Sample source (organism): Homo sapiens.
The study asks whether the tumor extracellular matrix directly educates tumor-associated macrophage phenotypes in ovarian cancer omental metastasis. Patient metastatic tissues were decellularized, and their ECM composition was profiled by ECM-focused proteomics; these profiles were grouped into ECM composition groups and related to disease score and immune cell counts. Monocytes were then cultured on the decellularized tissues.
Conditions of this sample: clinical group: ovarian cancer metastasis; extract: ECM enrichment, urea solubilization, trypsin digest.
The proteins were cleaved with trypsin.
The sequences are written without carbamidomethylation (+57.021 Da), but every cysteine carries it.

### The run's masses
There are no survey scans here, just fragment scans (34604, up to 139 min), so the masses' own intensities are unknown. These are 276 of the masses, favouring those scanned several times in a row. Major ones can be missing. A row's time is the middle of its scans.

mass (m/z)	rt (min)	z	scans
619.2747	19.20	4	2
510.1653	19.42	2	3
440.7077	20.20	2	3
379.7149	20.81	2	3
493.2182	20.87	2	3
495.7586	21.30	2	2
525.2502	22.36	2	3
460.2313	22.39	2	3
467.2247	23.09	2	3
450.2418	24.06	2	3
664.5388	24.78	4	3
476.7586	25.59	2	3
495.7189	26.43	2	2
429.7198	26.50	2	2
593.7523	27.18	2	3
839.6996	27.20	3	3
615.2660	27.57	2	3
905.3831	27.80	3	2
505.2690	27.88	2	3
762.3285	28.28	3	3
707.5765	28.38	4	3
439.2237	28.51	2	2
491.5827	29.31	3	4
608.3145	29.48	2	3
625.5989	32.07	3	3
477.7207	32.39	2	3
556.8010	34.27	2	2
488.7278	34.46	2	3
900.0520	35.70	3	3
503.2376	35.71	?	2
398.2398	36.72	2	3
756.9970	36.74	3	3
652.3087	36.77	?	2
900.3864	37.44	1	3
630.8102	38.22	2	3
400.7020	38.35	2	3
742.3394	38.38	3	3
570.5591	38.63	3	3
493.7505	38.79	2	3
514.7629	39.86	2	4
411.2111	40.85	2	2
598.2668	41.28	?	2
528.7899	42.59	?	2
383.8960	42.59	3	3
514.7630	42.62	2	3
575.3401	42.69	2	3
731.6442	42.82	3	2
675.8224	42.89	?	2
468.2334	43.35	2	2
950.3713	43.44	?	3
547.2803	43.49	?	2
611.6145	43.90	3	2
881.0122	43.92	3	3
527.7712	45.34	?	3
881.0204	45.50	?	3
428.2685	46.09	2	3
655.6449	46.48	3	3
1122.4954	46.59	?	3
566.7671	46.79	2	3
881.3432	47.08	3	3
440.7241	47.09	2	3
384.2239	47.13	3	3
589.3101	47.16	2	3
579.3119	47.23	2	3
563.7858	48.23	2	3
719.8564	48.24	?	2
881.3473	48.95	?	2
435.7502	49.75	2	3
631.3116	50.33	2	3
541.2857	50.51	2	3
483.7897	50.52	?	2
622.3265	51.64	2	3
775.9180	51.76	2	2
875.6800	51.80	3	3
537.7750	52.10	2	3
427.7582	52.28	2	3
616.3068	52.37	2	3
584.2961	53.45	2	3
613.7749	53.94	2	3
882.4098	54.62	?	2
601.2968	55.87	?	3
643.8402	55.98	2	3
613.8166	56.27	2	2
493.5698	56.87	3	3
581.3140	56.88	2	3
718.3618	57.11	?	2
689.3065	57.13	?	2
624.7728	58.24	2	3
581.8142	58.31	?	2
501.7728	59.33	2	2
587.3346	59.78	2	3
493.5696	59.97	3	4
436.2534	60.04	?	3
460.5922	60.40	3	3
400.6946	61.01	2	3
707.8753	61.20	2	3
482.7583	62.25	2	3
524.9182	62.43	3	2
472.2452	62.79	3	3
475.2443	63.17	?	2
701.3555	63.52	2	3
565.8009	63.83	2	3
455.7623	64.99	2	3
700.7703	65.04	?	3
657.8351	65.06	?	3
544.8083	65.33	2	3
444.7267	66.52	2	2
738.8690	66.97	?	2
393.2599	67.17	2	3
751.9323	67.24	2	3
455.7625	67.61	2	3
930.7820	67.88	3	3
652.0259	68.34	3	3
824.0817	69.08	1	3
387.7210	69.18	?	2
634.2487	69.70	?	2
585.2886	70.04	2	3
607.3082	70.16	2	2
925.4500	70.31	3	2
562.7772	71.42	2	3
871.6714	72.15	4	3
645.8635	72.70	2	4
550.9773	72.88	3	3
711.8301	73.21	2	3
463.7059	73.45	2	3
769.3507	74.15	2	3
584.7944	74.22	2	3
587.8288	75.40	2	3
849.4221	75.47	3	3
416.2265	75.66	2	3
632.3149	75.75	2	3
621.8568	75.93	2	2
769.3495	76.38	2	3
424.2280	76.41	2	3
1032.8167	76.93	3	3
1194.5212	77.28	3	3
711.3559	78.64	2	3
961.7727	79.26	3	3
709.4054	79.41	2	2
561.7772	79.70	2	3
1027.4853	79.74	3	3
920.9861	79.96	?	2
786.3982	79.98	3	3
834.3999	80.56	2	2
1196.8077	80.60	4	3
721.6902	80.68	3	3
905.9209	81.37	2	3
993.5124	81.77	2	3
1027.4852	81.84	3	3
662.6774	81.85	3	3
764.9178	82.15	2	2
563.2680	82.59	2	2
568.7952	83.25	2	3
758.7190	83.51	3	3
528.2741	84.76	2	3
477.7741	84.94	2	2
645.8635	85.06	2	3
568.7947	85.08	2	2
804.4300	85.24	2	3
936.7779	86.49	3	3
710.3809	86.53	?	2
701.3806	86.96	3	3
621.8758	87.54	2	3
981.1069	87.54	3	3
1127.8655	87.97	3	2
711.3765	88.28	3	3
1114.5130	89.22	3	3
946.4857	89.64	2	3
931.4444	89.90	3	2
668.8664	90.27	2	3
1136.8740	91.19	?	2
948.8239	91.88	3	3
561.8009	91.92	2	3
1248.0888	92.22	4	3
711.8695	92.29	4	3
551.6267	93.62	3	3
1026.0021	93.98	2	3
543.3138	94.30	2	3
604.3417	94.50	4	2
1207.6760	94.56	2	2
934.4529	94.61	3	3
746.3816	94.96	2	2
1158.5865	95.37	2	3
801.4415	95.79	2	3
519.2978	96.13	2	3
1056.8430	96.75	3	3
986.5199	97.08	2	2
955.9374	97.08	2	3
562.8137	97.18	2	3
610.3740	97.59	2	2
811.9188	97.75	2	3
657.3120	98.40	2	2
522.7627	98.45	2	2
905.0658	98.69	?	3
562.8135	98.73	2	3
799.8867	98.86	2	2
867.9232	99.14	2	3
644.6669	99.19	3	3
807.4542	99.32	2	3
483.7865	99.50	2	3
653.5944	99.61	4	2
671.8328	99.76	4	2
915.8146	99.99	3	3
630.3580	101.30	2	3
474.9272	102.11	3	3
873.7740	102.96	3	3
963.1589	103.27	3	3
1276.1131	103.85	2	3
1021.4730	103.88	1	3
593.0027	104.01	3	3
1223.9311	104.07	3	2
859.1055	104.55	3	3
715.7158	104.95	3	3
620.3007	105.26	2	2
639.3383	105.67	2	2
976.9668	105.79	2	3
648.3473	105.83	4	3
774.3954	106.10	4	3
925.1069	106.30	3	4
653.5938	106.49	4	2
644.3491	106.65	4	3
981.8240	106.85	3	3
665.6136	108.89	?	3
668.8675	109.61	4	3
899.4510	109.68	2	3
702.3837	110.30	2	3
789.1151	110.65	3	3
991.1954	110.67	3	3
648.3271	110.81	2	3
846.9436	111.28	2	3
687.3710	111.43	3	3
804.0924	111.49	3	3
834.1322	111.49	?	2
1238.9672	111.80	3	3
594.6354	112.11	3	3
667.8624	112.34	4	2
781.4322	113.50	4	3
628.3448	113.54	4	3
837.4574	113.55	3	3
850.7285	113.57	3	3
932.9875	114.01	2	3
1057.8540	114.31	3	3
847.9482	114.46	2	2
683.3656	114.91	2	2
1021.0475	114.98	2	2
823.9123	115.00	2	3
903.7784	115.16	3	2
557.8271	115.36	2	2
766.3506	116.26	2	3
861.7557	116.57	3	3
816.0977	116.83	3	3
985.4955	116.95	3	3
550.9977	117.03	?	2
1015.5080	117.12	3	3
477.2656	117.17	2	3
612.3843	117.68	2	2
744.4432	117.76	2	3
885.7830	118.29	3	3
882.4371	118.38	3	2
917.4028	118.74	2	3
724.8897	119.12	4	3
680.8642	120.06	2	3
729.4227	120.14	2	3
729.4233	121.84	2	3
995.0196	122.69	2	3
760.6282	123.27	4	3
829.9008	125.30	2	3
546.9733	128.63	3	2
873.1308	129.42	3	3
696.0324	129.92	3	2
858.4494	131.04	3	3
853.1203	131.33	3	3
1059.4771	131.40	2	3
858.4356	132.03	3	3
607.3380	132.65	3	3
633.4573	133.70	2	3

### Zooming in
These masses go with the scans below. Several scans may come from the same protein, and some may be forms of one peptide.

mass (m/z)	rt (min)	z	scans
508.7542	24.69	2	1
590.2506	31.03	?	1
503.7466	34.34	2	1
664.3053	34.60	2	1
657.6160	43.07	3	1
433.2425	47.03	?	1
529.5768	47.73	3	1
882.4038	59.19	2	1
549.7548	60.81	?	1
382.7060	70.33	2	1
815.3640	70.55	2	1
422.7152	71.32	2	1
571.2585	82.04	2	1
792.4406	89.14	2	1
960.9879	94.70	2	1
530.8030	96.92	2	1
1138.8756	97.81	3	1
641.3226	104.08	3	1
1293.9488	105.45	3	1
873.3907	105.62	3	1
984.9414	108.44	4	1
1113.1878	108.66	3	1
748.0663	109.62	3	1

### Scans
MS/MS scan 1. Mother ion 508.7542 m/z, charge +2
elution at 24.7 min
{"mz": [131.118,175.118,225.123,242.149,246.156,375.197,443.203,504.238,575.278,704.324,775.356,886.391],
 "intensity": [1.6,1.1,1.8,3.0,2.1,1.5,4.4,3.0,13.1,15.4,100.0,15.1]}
Proposed peptide: LQAEAEEAR
ID confidence: 0.99
Source protein: Laminin subunit beta-3 (LAMB3, Q13751)
Interpreted peaks: y1 175.118, y2 246.156, y3 375.197, y4 504.238, y5 575.278, y6 704.324, y7 775.356, b2 242.149, y8-NH3 886.391, y8-H2O^2+ 443.203, b2-NH3 225.123

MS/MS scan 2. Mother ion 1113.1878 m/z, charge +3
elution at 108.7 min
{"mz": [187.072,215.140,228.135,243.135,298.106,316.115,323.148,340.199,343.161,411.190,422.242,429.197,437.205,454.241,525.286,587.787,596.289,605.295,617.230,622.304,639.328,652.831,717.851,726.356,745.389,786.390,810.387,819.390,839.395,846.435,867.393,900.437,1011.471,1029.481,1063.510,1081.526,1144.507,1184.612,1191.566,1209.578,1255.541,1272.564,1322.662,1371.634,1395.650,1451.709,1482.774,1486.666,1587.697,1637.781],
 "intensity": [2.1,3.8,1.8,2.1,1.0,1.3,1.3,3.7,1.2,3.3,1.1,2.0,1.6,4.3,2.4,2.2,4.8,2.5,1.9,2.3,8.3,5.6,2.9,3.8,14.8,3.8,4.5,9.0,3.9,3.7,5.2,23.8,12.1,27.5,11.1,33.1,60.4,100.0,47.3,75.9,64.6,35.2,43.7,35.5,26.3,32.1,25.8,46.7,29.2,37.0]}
Proposed peptide: EIGEATEHLTQLEADLTDVQDENFNANHAL
ID confidence: 0.99
Source protein: Laminin subunit beta-2 (LAMB2, P55268)
Interpreted peaks: y3 340.199, y4 454.241, y5 525.286, y6 639.328, y7 786.390, y8 900.437, y9 1029.481, y10 1144.507, y11 1272.564, y12 1371.634, y13 1486.666, y14 1587.697, b2 243.135, b4 429.197, b8 867.393, b10 1081.526, b11 1209.578, b11^2+ 605.295, b12 1322.662, b13 1451.709, b13^2+ 726.356, b15 1637.781, b15^2+ 819.390, y6-NH3 622.304, y9-H2O 1011.471, y11-NH3 1255.541, b4-H2O 411.190, b10-H2O 1063.510, b11-H2O 1191.566, b11-H2O^2+ 596.289, b12-H2O^2+ 652.831, b13-NH3^2+ 717.851, b15-H2O^2+ 810.387, a2 215.140, a8 839.395, internal GE 187.072, internal VQ 228.135, internal EAD-H2O 298.106, internal EAD 316.115, internal ANH 323.148, internal DVQ 343.161

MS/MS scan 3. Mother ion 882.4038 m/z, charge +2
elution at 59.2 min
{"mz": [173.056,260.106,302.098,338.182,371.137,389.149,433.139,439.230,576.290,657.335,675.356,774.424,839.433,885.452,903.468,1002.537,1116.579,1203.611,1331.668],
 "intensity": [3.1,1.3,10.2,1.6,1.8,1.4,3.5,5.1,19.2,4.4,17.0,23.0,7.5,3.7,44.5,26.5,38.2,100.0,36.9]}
Proposed peptide: [+43.0058]-EEMQSNVEVVHTYR
ID confidence: 0.90
Source protein: Protein NDRG1 (NDRG1, Q92597)
Interpreted peaks: y2 338.182, y3 439.230, y4 576.290, y5 675.356, y6 774.424, y7 903.468, y8 1002.537, y9 1116.579, y10 1203.611, y11 1331.668, b1 173.056, b2 302.098, b3 433.139, y7-H2O 885.452, internal MQ 260.106, internal EMQ-H2O 371.137, internal EMQ 389.149

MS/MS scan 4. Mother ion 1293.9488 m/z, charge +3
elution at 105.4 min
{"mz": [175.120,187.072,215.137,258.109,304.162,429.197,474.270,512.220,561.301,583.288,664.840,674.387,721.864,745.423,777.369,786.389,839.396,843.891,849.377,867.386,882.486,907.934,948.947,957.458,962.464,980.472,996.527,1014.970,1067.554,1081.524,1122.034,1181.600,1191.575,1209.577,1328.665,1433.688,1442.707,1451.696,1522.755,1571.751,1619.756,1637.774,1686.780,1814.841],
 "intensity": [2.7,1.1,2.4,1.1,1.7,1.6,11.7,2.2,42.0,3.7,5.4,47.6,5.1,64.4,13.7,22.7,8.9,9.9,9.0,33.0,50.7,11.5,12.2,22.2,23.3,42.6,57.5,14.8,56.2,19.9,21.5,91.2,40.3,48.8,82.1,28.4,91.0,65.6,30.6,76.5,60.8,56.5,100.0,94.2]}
Against scan 2, this peptide measures about 542.28 Da heavier. Shared peaks include that scan's b4, b8, b10, b11, b13 and b15. Moved by the same mass: scan 2's y3 to 882.486 (y8 here), y4 to 996.527 (y9 here), y5 to 1067.554 (y10 here), y6 to 1181.600 (y11 here), y7 to 1328.665 (y12 here).
Proposed peptide: EIGEATEHLTQLEADLTDVQDENFNANHALSGLER
ID confidence: 0.99
Source protein: Laminin subunit beta-2 (LAMB2, P55268)
Interpreted peaks: y1 175.120, y2 304.162, y4 474.270, y5 561.301, y6 674.387, y7 745.423, y8 882.486, y9 996.527, y10 1067.554, y11 1181.600, y12 1328.665, y12^2+ 664.840, y13 1442.707, y13^2+ 721.864, y14 1571.751, y14^2+ 786.389, y15 1686.780, y15^2+ 843.891, y16 1814.841, y16^2+ 907.934, y17^2+ 957.458, y18^2+ 1014.970, y20^2+ 1122.034, b4 429.197, b8 867.386, b9 980.472, b10 1081.524, b11 1209.577, b13 1451.696, b14 1522.755, b15 1637.774, y14-H2O^2+ 777.369, y17-NH3^2+ 948.947, b8-H2O 849.377, b9-H2O 962.464, b11-H2O 1191.575, b13-H2O 1433.688, b15-H2O 1619.756, a2 215.137, a8 839.396, internal GE 187.072, internal GEA 258.109

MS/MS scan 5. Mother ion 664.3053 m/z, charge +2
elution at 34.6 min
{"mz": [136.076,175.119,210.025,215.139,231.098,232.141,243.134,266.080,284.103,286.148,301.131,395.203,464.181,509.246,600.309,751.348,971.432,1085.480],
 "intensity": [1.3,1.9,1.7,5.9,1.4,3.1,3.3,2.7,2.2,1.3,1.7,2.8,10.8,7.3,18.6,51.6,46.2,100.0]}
Proposed peptide: LENGYNQNYGR
ID confidence: 0.99
Source protein: Complement factor H (CFH, P08603) (or a close relative)
Interpreted peaks: y1 175.119, y2 232.141, y3 395.203, y4 509.246, y6 751.348, y8 971.432, y9 1085.480, b2 243.134, a2 215.139, internal ENGY 464.181, Y immonium 136.076

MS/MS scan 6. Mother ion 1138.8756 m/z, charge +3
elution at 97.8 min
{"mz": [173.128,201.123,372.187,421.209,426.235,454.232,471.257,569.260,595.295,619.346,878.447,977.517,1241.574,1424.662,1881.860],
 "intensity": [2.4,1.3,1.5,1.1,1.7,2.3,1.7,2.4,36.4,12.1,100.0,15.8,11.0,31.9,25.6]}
Proposed peptide: SLGNVN[+0.9840]FTVSAEALESQELCGTEVPSVPEHGR
ID confidence: 0.85
Other candidates: another sequence or form - 0.15
Source protein: Alpha-2-macroglobulin (A2M, P01023)
Interpreted peaks: y5 595.295, y8 878.447, y9 977.517, y13 1424.662, y17 1881.860, y23^2+ 1241.574, b2 201.123, b4 372.187, b5 471.257, b5-NH3 454.232, b6-NH3 569.260, a2 173.128

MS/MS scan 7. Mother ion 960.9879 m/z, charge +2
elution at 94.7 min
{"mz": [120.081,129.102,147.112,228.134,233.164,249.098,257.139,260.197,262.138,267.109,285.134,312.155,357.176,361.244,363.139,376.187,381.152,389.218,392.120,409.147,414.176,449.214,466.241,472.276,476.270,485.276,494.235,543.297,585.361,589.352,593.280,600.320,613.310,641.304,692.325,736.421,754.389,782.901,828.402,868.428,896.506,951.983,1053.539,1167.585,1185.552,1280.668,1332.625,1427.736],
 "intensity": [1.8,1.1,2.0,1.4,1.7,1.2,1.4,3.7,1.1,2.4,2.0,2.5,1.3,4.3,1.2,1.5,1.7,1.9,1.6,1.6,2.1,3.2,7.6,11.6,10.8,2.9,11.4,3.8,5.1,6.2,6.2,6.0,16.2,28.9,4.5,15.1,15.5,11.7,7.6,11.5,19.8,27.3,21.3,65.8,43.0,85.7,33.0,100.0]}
Proposed peptide: LNEHFLNTTDFLDTIK
ID confidence: 0.99
Source protein: Isocitrate dehydrogenase [NADP], mitochondrial (IDH2, P48735)
Interpreted peaks: y1 147.112, y2 260.197, y3 361.244, y4 476.270, y5 589.352, y6 736.421, y9 1053.539, y10 1167.585, y11 1280.668, y12 1427.736, y13^2+ 782.901, b2 228.134, b3 357.176, b4 494.235, b5 641.304, b6 754.389, b7 868.428, b10 1185.552, b10^2+ 593.280, b11 1332.625, y1-H2O 129.102, a4 466.241, a5 613.310, p-H2O^2+ 951.983, internal EH-H2O 249.098, internal HF-CO 257.139, internal EH 267.109, internal HF 285.134, internal NEH-H2O 363.139, internal DFL 376.187, internal NEH 381.152, internal EHF 414.176, F immonium 120.081

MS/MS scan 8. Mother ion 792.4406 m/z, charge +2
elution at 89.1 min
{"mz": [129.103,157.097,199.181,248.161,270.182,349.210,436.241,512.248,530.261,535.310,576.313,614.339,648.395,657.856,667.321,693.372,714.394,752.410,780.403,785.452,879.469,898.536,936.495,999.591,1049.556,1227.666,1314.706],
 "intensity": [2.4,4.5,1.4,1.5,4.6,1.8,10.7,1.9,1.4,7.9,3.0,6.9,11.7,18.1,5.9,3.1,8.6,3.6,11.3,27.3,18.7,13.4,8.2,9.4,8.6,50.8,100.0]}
Proposed peptide: [+43.0058]-LLSGGNTLHLVSTTK
ID confidence: 0.85
Other candidates: another sequence or form - 0.15
Source protein: Apolipoprotein B-100 (APOB, P04114)
Interpreted peaks: y2 248.161, y3 349.210, y4 436.241, y5 535.310, y6 648.395, y7 785.452, y8 898.536, y9 999.591, y12 1227.666, y12^2+ 614.339, y13 1314.706, y13^2+ 657.856, y14^2+ 714.394, b1 157.097, b2 270.182, b9 936.495, a1 129.103

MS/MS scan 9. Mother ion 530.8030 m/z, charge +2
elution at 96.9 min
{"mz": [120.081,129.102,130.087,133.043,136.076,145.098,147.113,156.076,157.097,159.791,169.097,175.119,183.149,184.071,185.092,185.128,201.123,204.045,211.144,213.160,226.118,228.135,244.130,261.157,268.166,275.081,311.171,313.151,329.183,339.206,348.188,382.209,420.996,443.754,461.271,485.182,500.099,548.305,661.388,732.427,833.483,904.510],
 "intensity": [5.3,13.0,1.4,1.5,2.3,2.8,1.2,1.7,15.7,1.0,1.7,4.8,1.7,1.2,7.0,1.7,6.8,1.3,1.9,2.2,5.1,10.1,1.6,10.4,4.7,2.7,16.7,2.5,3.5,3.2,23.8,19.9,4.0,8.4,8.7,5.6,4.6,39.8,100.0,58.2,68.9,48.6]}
Proposed peptide: [+43.0058]-LATALSLSNK
ID confidence: 0.85
Other candidates: another sequence or form - 0.15
Source protein: Apolipoprotein B-100 (APOB, P04114)
Interpreted peaks: y1 147.113, y2 261.157, y3 348.188, y4 461.271, y5 548.305, y6 661.388, y7 732.427, y9 904.510, b1 157.097, b2 228.135, b3 329.183, y1-NH3 130.087, y2-NH3 244.130, y9-H2O^2+ 443.754, b3-H2O 311.171, b4-H2O 382.209, a1 129.102, internal AL 185.128, internal LS 201.123

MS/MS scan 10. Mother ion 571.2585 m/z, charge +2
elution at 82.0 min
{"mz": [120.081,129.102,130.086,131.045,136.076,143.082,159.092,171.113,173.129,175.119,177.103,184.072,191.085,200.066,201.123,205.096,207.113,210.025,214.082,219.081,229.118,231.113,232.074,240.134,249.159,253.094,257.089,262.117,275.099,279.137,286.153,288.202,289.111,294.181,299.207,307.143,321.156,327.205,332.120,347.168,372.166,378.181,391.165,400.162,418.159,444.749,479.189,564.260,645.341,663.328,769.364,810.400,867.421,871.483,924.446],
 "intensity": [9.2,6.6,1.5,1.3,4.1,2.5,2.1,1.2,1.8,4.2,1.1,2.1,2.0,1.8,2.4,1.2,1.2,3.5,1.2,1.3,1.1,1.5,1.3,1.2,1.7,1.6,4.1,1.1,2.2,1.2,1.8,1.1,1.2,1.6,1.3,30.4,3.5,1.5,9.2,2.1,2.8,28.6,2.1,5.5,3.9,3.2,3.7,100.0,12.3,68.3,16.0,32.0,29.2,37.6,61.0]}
Proposed peptide: [+43.0058]-SSGGFVWACK
ID confidence: 0.85
Other candidates: another sequence or form - 0.15
Source protein: Isocitrate dehydrogenase [NADP], mitochondrial (IDH2, P48735)
Interpreted peaks: y2 307.143, y3 378.181, y4 564.260, y5 663.328, y6 810.400, y7 867.421, y8 924.446, b1 131.045, b3 275.099, b4 332.120, b5 479.189, y1-H2O 129.102, y1-NH3 130.086, b2-H2O 200.066, b3-H2O 257.089, internal GF-CO 177.103, internal GF 205.096, internal AC 232.074, internal GGF 262.117, F immonium 120.081, W immonium 159.092

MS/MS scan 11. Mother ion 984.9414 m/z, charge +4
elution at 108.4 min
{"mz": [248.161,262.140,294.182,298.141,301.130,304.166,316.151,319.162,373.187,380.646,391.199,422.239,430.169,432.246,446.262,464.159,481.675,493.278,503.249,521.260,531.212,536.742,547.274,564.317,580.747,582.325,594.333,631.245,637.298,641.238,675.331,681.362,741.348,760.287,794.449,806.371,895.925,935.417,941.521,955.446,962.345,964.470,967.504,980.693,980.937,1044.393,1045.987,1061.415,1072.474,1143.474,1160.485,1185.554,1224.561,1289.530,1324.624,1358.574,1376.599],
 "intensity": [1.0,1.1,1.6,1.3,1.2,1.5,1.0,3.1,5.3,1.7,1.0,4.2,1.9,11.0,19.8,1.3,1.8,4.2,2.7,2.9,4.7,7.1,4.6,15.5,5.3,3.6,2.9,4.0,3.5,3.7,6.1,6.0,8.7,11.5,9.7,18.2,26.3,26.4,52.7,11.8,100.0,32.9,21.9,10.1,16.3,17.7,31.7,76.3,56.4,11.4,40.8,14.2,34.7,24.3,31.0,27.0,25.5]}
Proposed peptide: [+43.0058]-RDDSNESDVVESLDEIYHTGTFAQIHEMQDLGDK
ID confidence: 0.65
Other candidates: another sequence or form - 0.35
Source protein: Lon protease homolog, mitochondrial (LONP1, P36776), if the peptide is right
Interpreted peaks: y2 262.140, y3 319.162, y4 432.246, y5 547.274, y6 675.331, y7 806.371, y8 935.417, y9 1072.474, y9^2+ 536.742, y10 1185.554, y16^2+ 895.925, y18^2+ 1045.987, y21^2+ 1224.561, y23^2+ 1324.624, b3 430.169, b5 631.245, b6 760.287, b6^2+ 380.646, b8 962.345, b8^2+ 481.675, b9 1061.415, b9^2+ 531.212, b10 1160.485, b10^2+ 580.747, b11 1289.530, b24^2+ 1376.599, y17-H2O^2+ 955.446, b9-NH3 1044.393, p-NH3^4+ 980.693, internal VES-H2O 298.141, internal YH 301.130, internal VES 316.151, p-NH3^4+ isotope 980.937

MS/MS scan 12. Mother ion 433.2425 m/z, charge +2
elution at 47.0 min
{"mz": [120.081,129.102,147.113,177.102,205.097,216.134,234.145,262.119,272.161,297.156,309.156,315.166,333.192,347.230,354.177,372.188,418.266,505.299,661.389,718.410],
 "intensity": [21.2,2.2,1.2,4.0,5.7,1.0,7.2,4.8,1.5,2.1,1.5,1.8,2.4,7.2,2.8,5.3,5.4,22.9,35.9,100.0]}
Proposed peptide: FGEGKLSK
ID confidence: 0.98
Source protein: Uncharacterized protein C22orf31 (C22orf31, O95567)
Interpreted peaks: y1 147.113, y2 234.145, y3 347.230, y6 661.389, y7 718.410, b2 205.097, y1-H2O 129.102, y2-H2O 216.134, a2 177.102, internal EGK-H2O 297.156, internal EGK 315.166, internal GEGK 372.188, F immonium 120.081

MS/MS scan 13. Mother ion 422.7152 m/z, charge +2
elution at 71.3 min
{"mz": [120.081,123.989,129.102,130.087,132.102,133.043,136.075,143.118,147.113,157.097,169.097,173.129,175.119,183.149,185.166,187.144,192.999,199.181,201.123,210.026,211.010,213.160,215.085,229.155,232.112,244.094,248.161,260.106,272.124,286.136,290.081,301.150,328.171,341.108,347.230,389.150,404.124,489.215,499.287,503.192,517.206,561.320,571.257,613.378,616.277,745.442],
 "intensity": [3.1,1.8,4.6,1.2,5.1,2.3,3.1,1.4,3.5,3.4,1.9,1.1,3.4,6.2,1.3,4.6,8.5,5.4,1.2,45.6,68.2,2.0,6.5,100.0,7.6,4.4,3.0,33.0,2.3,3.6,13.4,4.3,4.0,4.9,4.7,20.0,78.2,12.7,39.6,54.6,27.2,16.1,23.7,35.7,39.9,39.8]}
Proposed peptide: VCENIPI
ID confidence: 0.95
Source protein: GTP-binding nuclear protein Ran (RAN, P62826)
Interpreted peaks: y1 132.102, y2 229.155, b2 260.106, b3 389.150, b4 503.192, b5 616.277, a2 232.112, internal CEN 404.124, internal CENI 517.206, C(cam) immonium 133.043

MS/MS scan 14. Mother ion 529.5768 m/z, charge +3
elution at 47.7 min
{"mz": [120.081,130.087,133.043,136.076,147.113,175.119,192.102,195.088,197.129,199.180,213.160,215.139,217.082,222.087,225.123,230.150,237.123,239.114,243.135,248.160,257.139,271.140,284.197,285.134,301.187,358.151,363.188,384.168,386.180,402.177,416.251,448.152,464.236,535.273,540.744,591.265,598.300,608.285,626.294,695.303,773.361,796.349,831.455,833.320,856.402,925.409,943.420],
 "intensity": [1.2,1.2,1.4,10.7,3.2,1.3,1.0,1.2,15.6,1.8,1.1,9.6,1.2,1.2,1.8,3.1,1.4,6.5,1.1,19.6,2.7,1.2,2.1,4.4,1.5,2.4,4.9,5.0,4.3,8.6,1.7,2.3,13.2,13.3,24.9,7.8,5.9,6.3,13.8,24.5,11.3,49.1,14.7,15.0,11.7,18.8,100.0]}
Proposed peptide: EIYTHFTCATDTK
ID confidence: 0.99
Source protein: Guanine nucleotide-binding protein G(i) subunit alpha-2 (GNAI2, P04899) (or a close relative)
Interpreted peaks: y1 147.113, y2 248.160, y3 363.188, y4 464.236, y5 535.273, y6 695.303, y7 796.349, y8 943.420, y9^2+ 540.744, y10^2+ 591.265, b2 243.135, y1-NH3 130.087, y2-H2O 230.150, y8-H2O 925.409, b2-H2O 225.123, b5-H2O 626.294, b6-H2O 773.361, a2 215.139, internal TD 217.082, internal TH 239.114, internal HF-CO 257.139, internal HF 285.134, internal YTH-H2O 384.168, internal THF 386.180, internal YTH 402.177, internal CATD 448.152, F immonium 120.081, C(cam) immonium 133.043, Y immonium 136.076

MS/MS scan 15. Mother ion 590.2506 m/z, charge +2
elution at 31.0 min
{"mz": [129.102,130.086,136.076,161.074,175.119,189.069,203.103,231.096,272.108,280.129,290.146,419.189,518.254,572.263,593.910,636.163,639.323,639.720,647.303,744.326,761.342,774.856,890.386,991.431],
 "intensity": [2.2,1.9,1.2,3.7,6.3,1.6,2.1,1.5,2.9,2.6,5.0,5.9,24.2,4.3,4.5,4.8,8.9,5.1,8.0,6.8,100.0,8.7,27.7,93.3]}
Proposed peptide: GMTENEVEDR
ID confidence: 0.99
Source protein: Cullin-2 (CUL2, Q13617)
Interpreted peaks: y1 175.119, y2 290.146, y3 419.189, y4 518.254, y5 647.303, y6 761.342, y7 890.386, y8 991.431, b2 189.069, b3-H2O 272.108, a2 161.074, internal TE-CO 203.103, internal TE 231.096

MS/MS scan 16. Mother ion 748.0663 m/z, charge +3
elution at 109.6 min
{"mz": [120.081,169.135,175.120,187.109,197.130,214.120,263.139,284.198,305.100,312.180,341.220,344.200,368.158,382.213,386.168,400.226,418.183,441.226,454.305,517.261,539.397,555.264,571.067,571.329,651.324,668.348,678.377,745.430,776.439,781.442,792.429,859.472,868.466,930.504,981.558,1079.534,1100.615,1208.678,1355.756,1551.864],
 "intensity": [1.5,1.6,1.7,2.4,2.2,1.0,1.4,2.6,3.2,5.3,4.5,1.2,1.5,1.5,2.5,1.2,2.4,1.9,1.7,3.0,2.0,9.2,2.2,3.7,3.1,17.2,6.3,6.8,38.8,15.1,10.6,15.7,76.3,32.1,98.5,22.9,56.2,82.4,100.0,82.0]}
Proposed peptide: unidentified

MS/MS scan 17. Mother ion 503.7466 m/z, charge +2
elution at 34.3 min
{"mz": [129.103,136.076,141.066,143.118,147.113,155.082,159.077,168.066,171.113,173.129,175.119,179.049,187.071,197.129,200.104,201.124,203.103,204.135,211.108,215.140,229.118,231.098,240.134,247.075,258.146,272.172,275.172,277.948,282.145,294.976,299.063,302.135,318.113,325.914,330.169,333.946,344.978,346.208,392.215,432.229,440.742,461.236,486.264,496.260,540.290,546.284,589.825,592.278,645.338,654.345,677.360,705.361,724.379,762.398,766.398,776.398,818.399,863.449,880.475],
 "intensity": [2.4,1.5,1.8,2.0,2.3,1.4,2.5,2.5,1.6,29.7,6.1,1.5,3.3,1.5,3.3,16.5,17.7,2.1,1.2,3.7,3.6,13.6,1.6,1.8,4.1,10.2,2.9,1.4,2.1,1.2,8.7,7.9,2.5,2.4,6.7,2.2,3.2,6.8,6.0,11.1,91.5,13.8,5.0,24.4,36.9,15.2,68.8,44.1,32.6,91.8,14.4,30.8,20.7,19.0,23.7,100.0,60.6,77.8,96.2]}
Proposed peptide: TEALMDAQK
ID confidence: 0.99
Source protein: Laminin subunit beta-2 (LAMB2, P55268)
Interpreted peaks: y1 147.113, y2 275.172, y3 346.208, y4 461.236, y5 592.278, y6 705.361, y7 776.398, b2 231.098, b3 302.135, y1-H2O 129.103, y2-NH3 258.146, a2 203.103, internal MDA 318.113

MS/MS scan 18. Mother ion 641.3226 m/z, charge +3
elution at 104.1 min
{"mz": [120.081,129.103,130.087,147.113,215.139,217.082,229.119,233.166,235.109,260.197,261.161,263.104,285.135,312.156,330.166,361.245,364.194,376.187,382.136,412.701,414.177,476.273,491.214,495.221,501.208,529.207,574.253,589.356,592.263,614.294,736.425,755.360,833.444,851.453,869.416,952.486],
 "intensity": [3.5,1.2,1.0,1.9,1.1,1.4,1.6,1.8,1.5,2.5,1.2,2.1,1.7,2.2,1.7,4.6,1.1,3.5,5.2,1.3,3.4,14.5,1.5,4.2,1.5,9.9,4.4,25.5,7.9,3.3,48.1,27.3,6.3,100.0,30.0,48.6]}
Compared with scan 7, the neutral mass is about 0.98 Da heavier. The peaks in common include scan 7's y1, y2, y3, y4, y5 and y6. Shifted by that mass: that scan's b2 to 229.119, b4 to 495.221, b7 to 869.416.
Proposed peptide: LN[+0.9840]EHFLNTTDFLDTIK
ID confidence: 0.95
Source protein: Isocitrate dehydrogenase [NADP], mitochondrial (IDH2, P48735)
Interpreted peaks: y1 147.113, y2 260.197, y3 361.245, y4 476.273, y5 589.356, y6 736.425, y7 851.453, b2 229.119, b4 495.221, b7 869.416, y1-H2O 129.103, y1-NH3 130.087, y7-H2O 833.444, a3 330.166, internal TI 215.139, internal TD 217.082, internal FL-CO 233.166, internal DF-CO 235.109, internal FL 261.161, internal DF 263.104, internal HF 285.135, internal DFL 376.187, internal N[+0.9840]EH 382.136, internal EHF 414.177, internal DFLD 491.214, internal N[+0.9840]EHF 529.207, F immonium 120.081

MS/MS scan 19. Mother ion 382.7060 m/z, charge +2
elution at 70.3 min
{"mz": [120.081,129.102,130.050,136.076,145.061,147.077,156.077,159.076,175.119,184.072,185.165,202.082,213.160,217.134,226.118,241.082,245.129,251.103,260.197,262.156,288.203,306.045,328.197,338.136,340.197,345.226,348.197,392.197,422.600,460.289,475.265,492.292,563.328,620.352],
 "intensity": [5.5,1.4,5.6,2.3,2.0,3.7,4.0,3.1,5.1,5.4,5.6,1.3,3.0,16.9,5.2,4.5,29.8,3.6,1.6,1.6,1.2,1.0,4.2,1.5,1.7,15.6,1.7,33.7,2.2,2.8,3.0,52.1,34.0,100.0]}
Proposed peptide: [+43.0058]-TGAFGLR
ID confidence: 0.90
Source protein: Laminin subunit beta-2 (LAMB2, P55268)
Interpreted peaks: y1 175.119, y2 288.203, y3 345.226, y4 492.292, y5 563.328, y6 620.352, b1 145.061, b2 202.082, y3-NH3 328.197, y4-NH3 475.265, b2-H2O 184.072, F immonium 120.081

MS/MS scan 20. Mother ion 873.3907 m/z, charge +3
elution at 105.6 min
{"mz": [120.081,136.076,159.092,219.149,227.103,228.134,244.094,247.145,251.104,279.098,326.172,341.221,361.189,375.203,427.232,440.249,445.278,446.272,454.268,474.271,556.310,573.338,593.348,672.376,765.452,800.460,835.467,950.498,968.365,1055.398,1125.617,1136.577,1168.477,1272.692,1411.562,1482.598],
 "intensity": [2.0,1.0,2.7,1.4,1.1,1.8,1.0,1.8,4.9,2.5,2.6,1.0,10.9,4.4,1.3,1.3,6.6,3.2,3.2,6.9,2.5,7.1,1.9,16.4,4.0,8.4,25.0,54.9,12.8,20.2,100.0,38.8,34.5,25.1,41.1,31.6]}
Proposed peptide: DYN[+0.9840]SSREDSLQDAWDYVQAQVK
ID confidence: 0.80
Other candidates: another sequence or form - 0.20
Source protein: CD82 antigen (CD82, P27701), if the peptide is right
Interpreted peaks: y4 445.278, y5 573.338, y7 835.467, y8 950.498, y9 1136.577, b2 279.098, b8 968.365, b9 1055.398, b10 1168.477, b12 1411.562, b13 1482.598, y5-NH3 556.310, a2 251.104, internal VQ 228.134, internal QD 244.094, internal VQAQ 427.232, Y immonium 136.076, W immonium 159.092

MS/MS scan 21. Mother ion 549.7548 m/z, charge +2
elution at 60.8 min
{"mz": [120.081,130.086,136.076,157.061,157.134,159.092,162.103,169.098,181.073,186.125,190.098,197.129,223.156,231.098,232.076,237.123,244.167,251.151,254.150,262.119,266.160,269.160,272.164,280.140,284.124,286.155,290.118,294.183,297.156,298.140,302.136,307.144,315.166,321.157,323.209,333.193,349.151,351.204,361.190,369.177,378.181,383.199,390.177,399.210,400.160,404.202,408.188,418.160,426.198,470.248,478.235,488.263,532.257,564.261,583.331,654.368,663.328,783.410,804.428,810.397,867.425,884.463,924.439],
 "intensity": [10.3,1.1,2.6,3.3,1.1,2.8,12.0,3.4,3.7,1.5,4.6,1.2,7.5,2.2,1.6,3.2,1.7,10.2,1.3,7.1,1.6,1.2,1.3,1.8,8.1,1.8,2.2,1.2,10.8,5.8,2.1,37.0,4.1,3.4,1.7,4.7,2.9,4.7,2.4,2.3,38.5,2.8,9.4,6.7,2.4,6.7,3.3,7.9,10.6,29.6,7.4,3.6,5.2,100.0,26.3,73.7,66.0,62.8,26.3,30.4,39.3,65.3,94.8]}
Against scan 10, this peptide measures about 43.01 Da lighter. The peaks in common include scan 10's y2, y3, y4, y5, y6, y7 and y8.
Proposed peptide: SSGGFVWACK
ID confidence: 0.99
Source protein: Isocitrate dehydrogenase [NADP], mitochondrial (IDH2, P48735)
Interpreted peaks: y2 307.144, y3 378.181, y4 564.261, y5 663.328, y6 810.397, y7 867.425, y8 924.439, y1-NH3 130.086, y2-NH3 290.118, b2-H2O 157.061, internal AC 232.076, internal GGF 262.119, internal VW 286.155, internal SGGF 349.151, internal GGFV 361.190, F immonium 120.081, W immonium 159.092

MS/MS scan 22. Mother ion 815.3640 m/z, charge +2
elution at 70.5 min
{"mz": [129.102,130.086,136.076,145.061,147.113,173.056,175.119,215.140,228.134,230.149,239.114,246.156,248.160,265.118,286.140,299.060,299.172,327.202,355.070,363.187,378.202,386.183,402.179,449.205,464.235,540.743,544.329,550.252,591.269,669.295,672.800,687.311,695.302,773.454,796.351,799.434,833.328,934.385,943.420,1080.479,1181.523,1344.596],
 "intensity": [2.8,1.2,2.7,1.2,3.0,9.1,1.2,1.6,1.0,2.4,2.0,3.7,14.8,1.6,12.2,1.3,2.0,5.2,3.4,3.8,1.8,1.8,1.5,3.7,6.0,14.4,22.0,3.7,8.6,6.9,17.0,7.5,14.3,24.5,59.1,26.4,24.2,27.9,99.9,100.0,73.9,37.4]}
Against scan 14, the neutral mass is about 43.00 Da heavier. The peaks in common include scan 14's y2, y3, y4, y6, y7, y8, y9^2+ and y10^2+. Moved by the same mass: scan 14's b2 to 286.140.
Proposed peptide: [+43.0058]-EIYTHFTCATDTK
ID confidence: 0.90
Source protein: Guanine nucleotide-binding protein G(i) subunit alpha-2 (GNAI2, P04899) (or a close relative)
Interpreted peaks: y1 147.113, y2 248.160, y3 363.187, y4 464.235, y6 695.302, y7 796.351, y8 943.420, y9 1080.479, y9^2+ 540.743, y10 1181.523, y10^2+ 591.269, y11 1344.596, y11^2+ 672.800, b1 173.056, b2 286.140, b3 449.205, b4 550.252, b5 687.311, y1-H2O 129.102, y1-NH3 130.086, y2-H2O 230.149, b5-H2O 669.295, a1 145.061, internal TH 239.114, internal YT 265.118, internal IYT 378.202, internal THF 386.183, internal YTH 402.179, Y immonium 136.076

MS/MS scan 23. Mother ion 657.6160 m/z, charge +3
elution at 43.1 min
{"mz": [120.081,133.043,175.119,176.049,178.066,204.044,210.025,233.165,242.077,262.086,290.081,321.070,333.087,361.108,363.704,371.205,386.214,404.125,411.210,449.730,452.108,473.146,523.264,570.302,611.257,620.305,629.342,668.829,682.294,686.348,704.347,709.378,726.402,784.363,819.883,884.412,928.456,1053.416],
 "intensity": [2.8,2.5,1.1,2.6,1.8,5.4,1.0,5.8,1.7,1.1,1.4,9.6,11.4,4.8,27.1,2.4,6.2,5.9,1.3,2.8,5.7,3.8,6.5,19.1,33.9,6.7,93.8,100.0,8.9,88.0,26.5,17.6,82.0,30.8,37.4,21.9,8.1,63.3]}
Proposed peptide: [+43.0058]-CEACAPGHFGDPSRPGGR
ID confidence: 0.90
Source protein: Laminin subunit beta-2 (LAMB2, P55268)
Interpreted peaks: y1 175.119, y4 386.214, y6 629.342, y7 726.402, y7^2+ 363.704, y9^2+ 449.730, y10^2+ 523.264, y12^2+ 620.305, y13^2+ 668.829, y14^2+ 704.347, y15^2+ 784.363, y16^2+ 819.883, y17^2+ 884.412, b1 204.044, b2 333.087, b3 404.125, y7-NH3 709.378, a1 176.049, internal PGHFGD 611.257, F immonium 120.081, C(cam) immonium 133.043

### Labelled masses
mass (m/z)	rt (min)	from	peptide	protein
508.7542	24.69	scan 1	LQAEAEEAR	LAMB3
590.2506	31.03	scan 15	GMTENEVEDR	CUL2
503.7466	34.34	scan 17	TEALMDAQK	LAMB2
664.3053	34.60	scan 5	LENGYNQNYGR	CFH (or a close relative)
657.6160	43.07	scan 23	[+43.0058]-CEACAPGHFGDPSRPGGR	LAMB2
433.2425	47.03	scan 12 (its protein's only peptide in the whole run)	FGEGKLSK	C22orf31 (rests on one peptide)
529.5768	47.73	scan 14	EIYTHFTCATDTK	GNAI2 (or a close relative)
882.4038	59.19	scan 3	[+43.0058]-EEMQSNVEVVHTYR	NDRG1
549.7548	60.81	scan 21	SSGGFVWACK	IDH2
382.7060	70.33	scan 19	[+43.0058]-TGAFGLR	LAMB2
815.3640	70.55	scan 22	[+43.0058]-EIYTHFTCATDTK	GNAI2 (or a close relative)
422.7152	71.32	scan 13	VCENIPI	RAN
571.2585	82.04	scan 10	[+43.0058]-SSGGFVWACK	IDH2
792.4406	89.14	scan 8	[+43.0058]-LLSGGNTLHLVSTTK	APOB
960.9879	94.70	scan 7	LNEHFLNTTDFLDTIK	IDH2
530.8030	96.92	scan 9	[+43.0058]-LATALSLSNK	APOB
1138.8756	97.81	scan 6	SLGNVN[+0.9840]FTVSAEALESQELCGTEVPSVPEHGR	A2M
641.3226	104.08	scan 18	LN[+0.9840]EHFLNTTDFLDTIK	IDH2
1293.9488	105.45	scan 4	EIGEATEHLTQLEADLTDVQDENFNANHALSGLER	LAMB2
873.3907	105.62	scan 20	DYN[+0.9840]SSREDSLQDAWDYVQAQVK (uncertain)	CD82, if the peptide is right
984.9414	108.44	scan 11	[+43.0058]-RDDSNESDVVESLDEIYHTGTFAQIHEMQDLGDK (uncertain)	LONP1, if the peptide is right
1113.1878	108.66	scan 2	EIGEATEHLTQLEADLTDVQDENFNANHAL	LAMB2
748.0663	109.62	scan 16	no label	-

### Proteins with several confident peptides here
- Scans 2, 4, 17, 19 and 23: 5 peptides of Laminin subunit beta-2 (LAMB2, P55268). These scans cover residues 854-860, 965-982, 1268-1302 and 1368-1376 of its 1798 residues.
- Scans 7, 10, 18 and 21: 2 peptides of Isocitrate dehydrogenase [NADP], mitochondrial (IDH2, P48735). These scans cover residues 300-309 and 427-442 of its 452 residues.
- Scans 8 and 9: 2 peptides of Apolipoprotein B-100 (APOB, P04114). These scans cover residues 935-949 and 3395-3404 of its 4563 residues.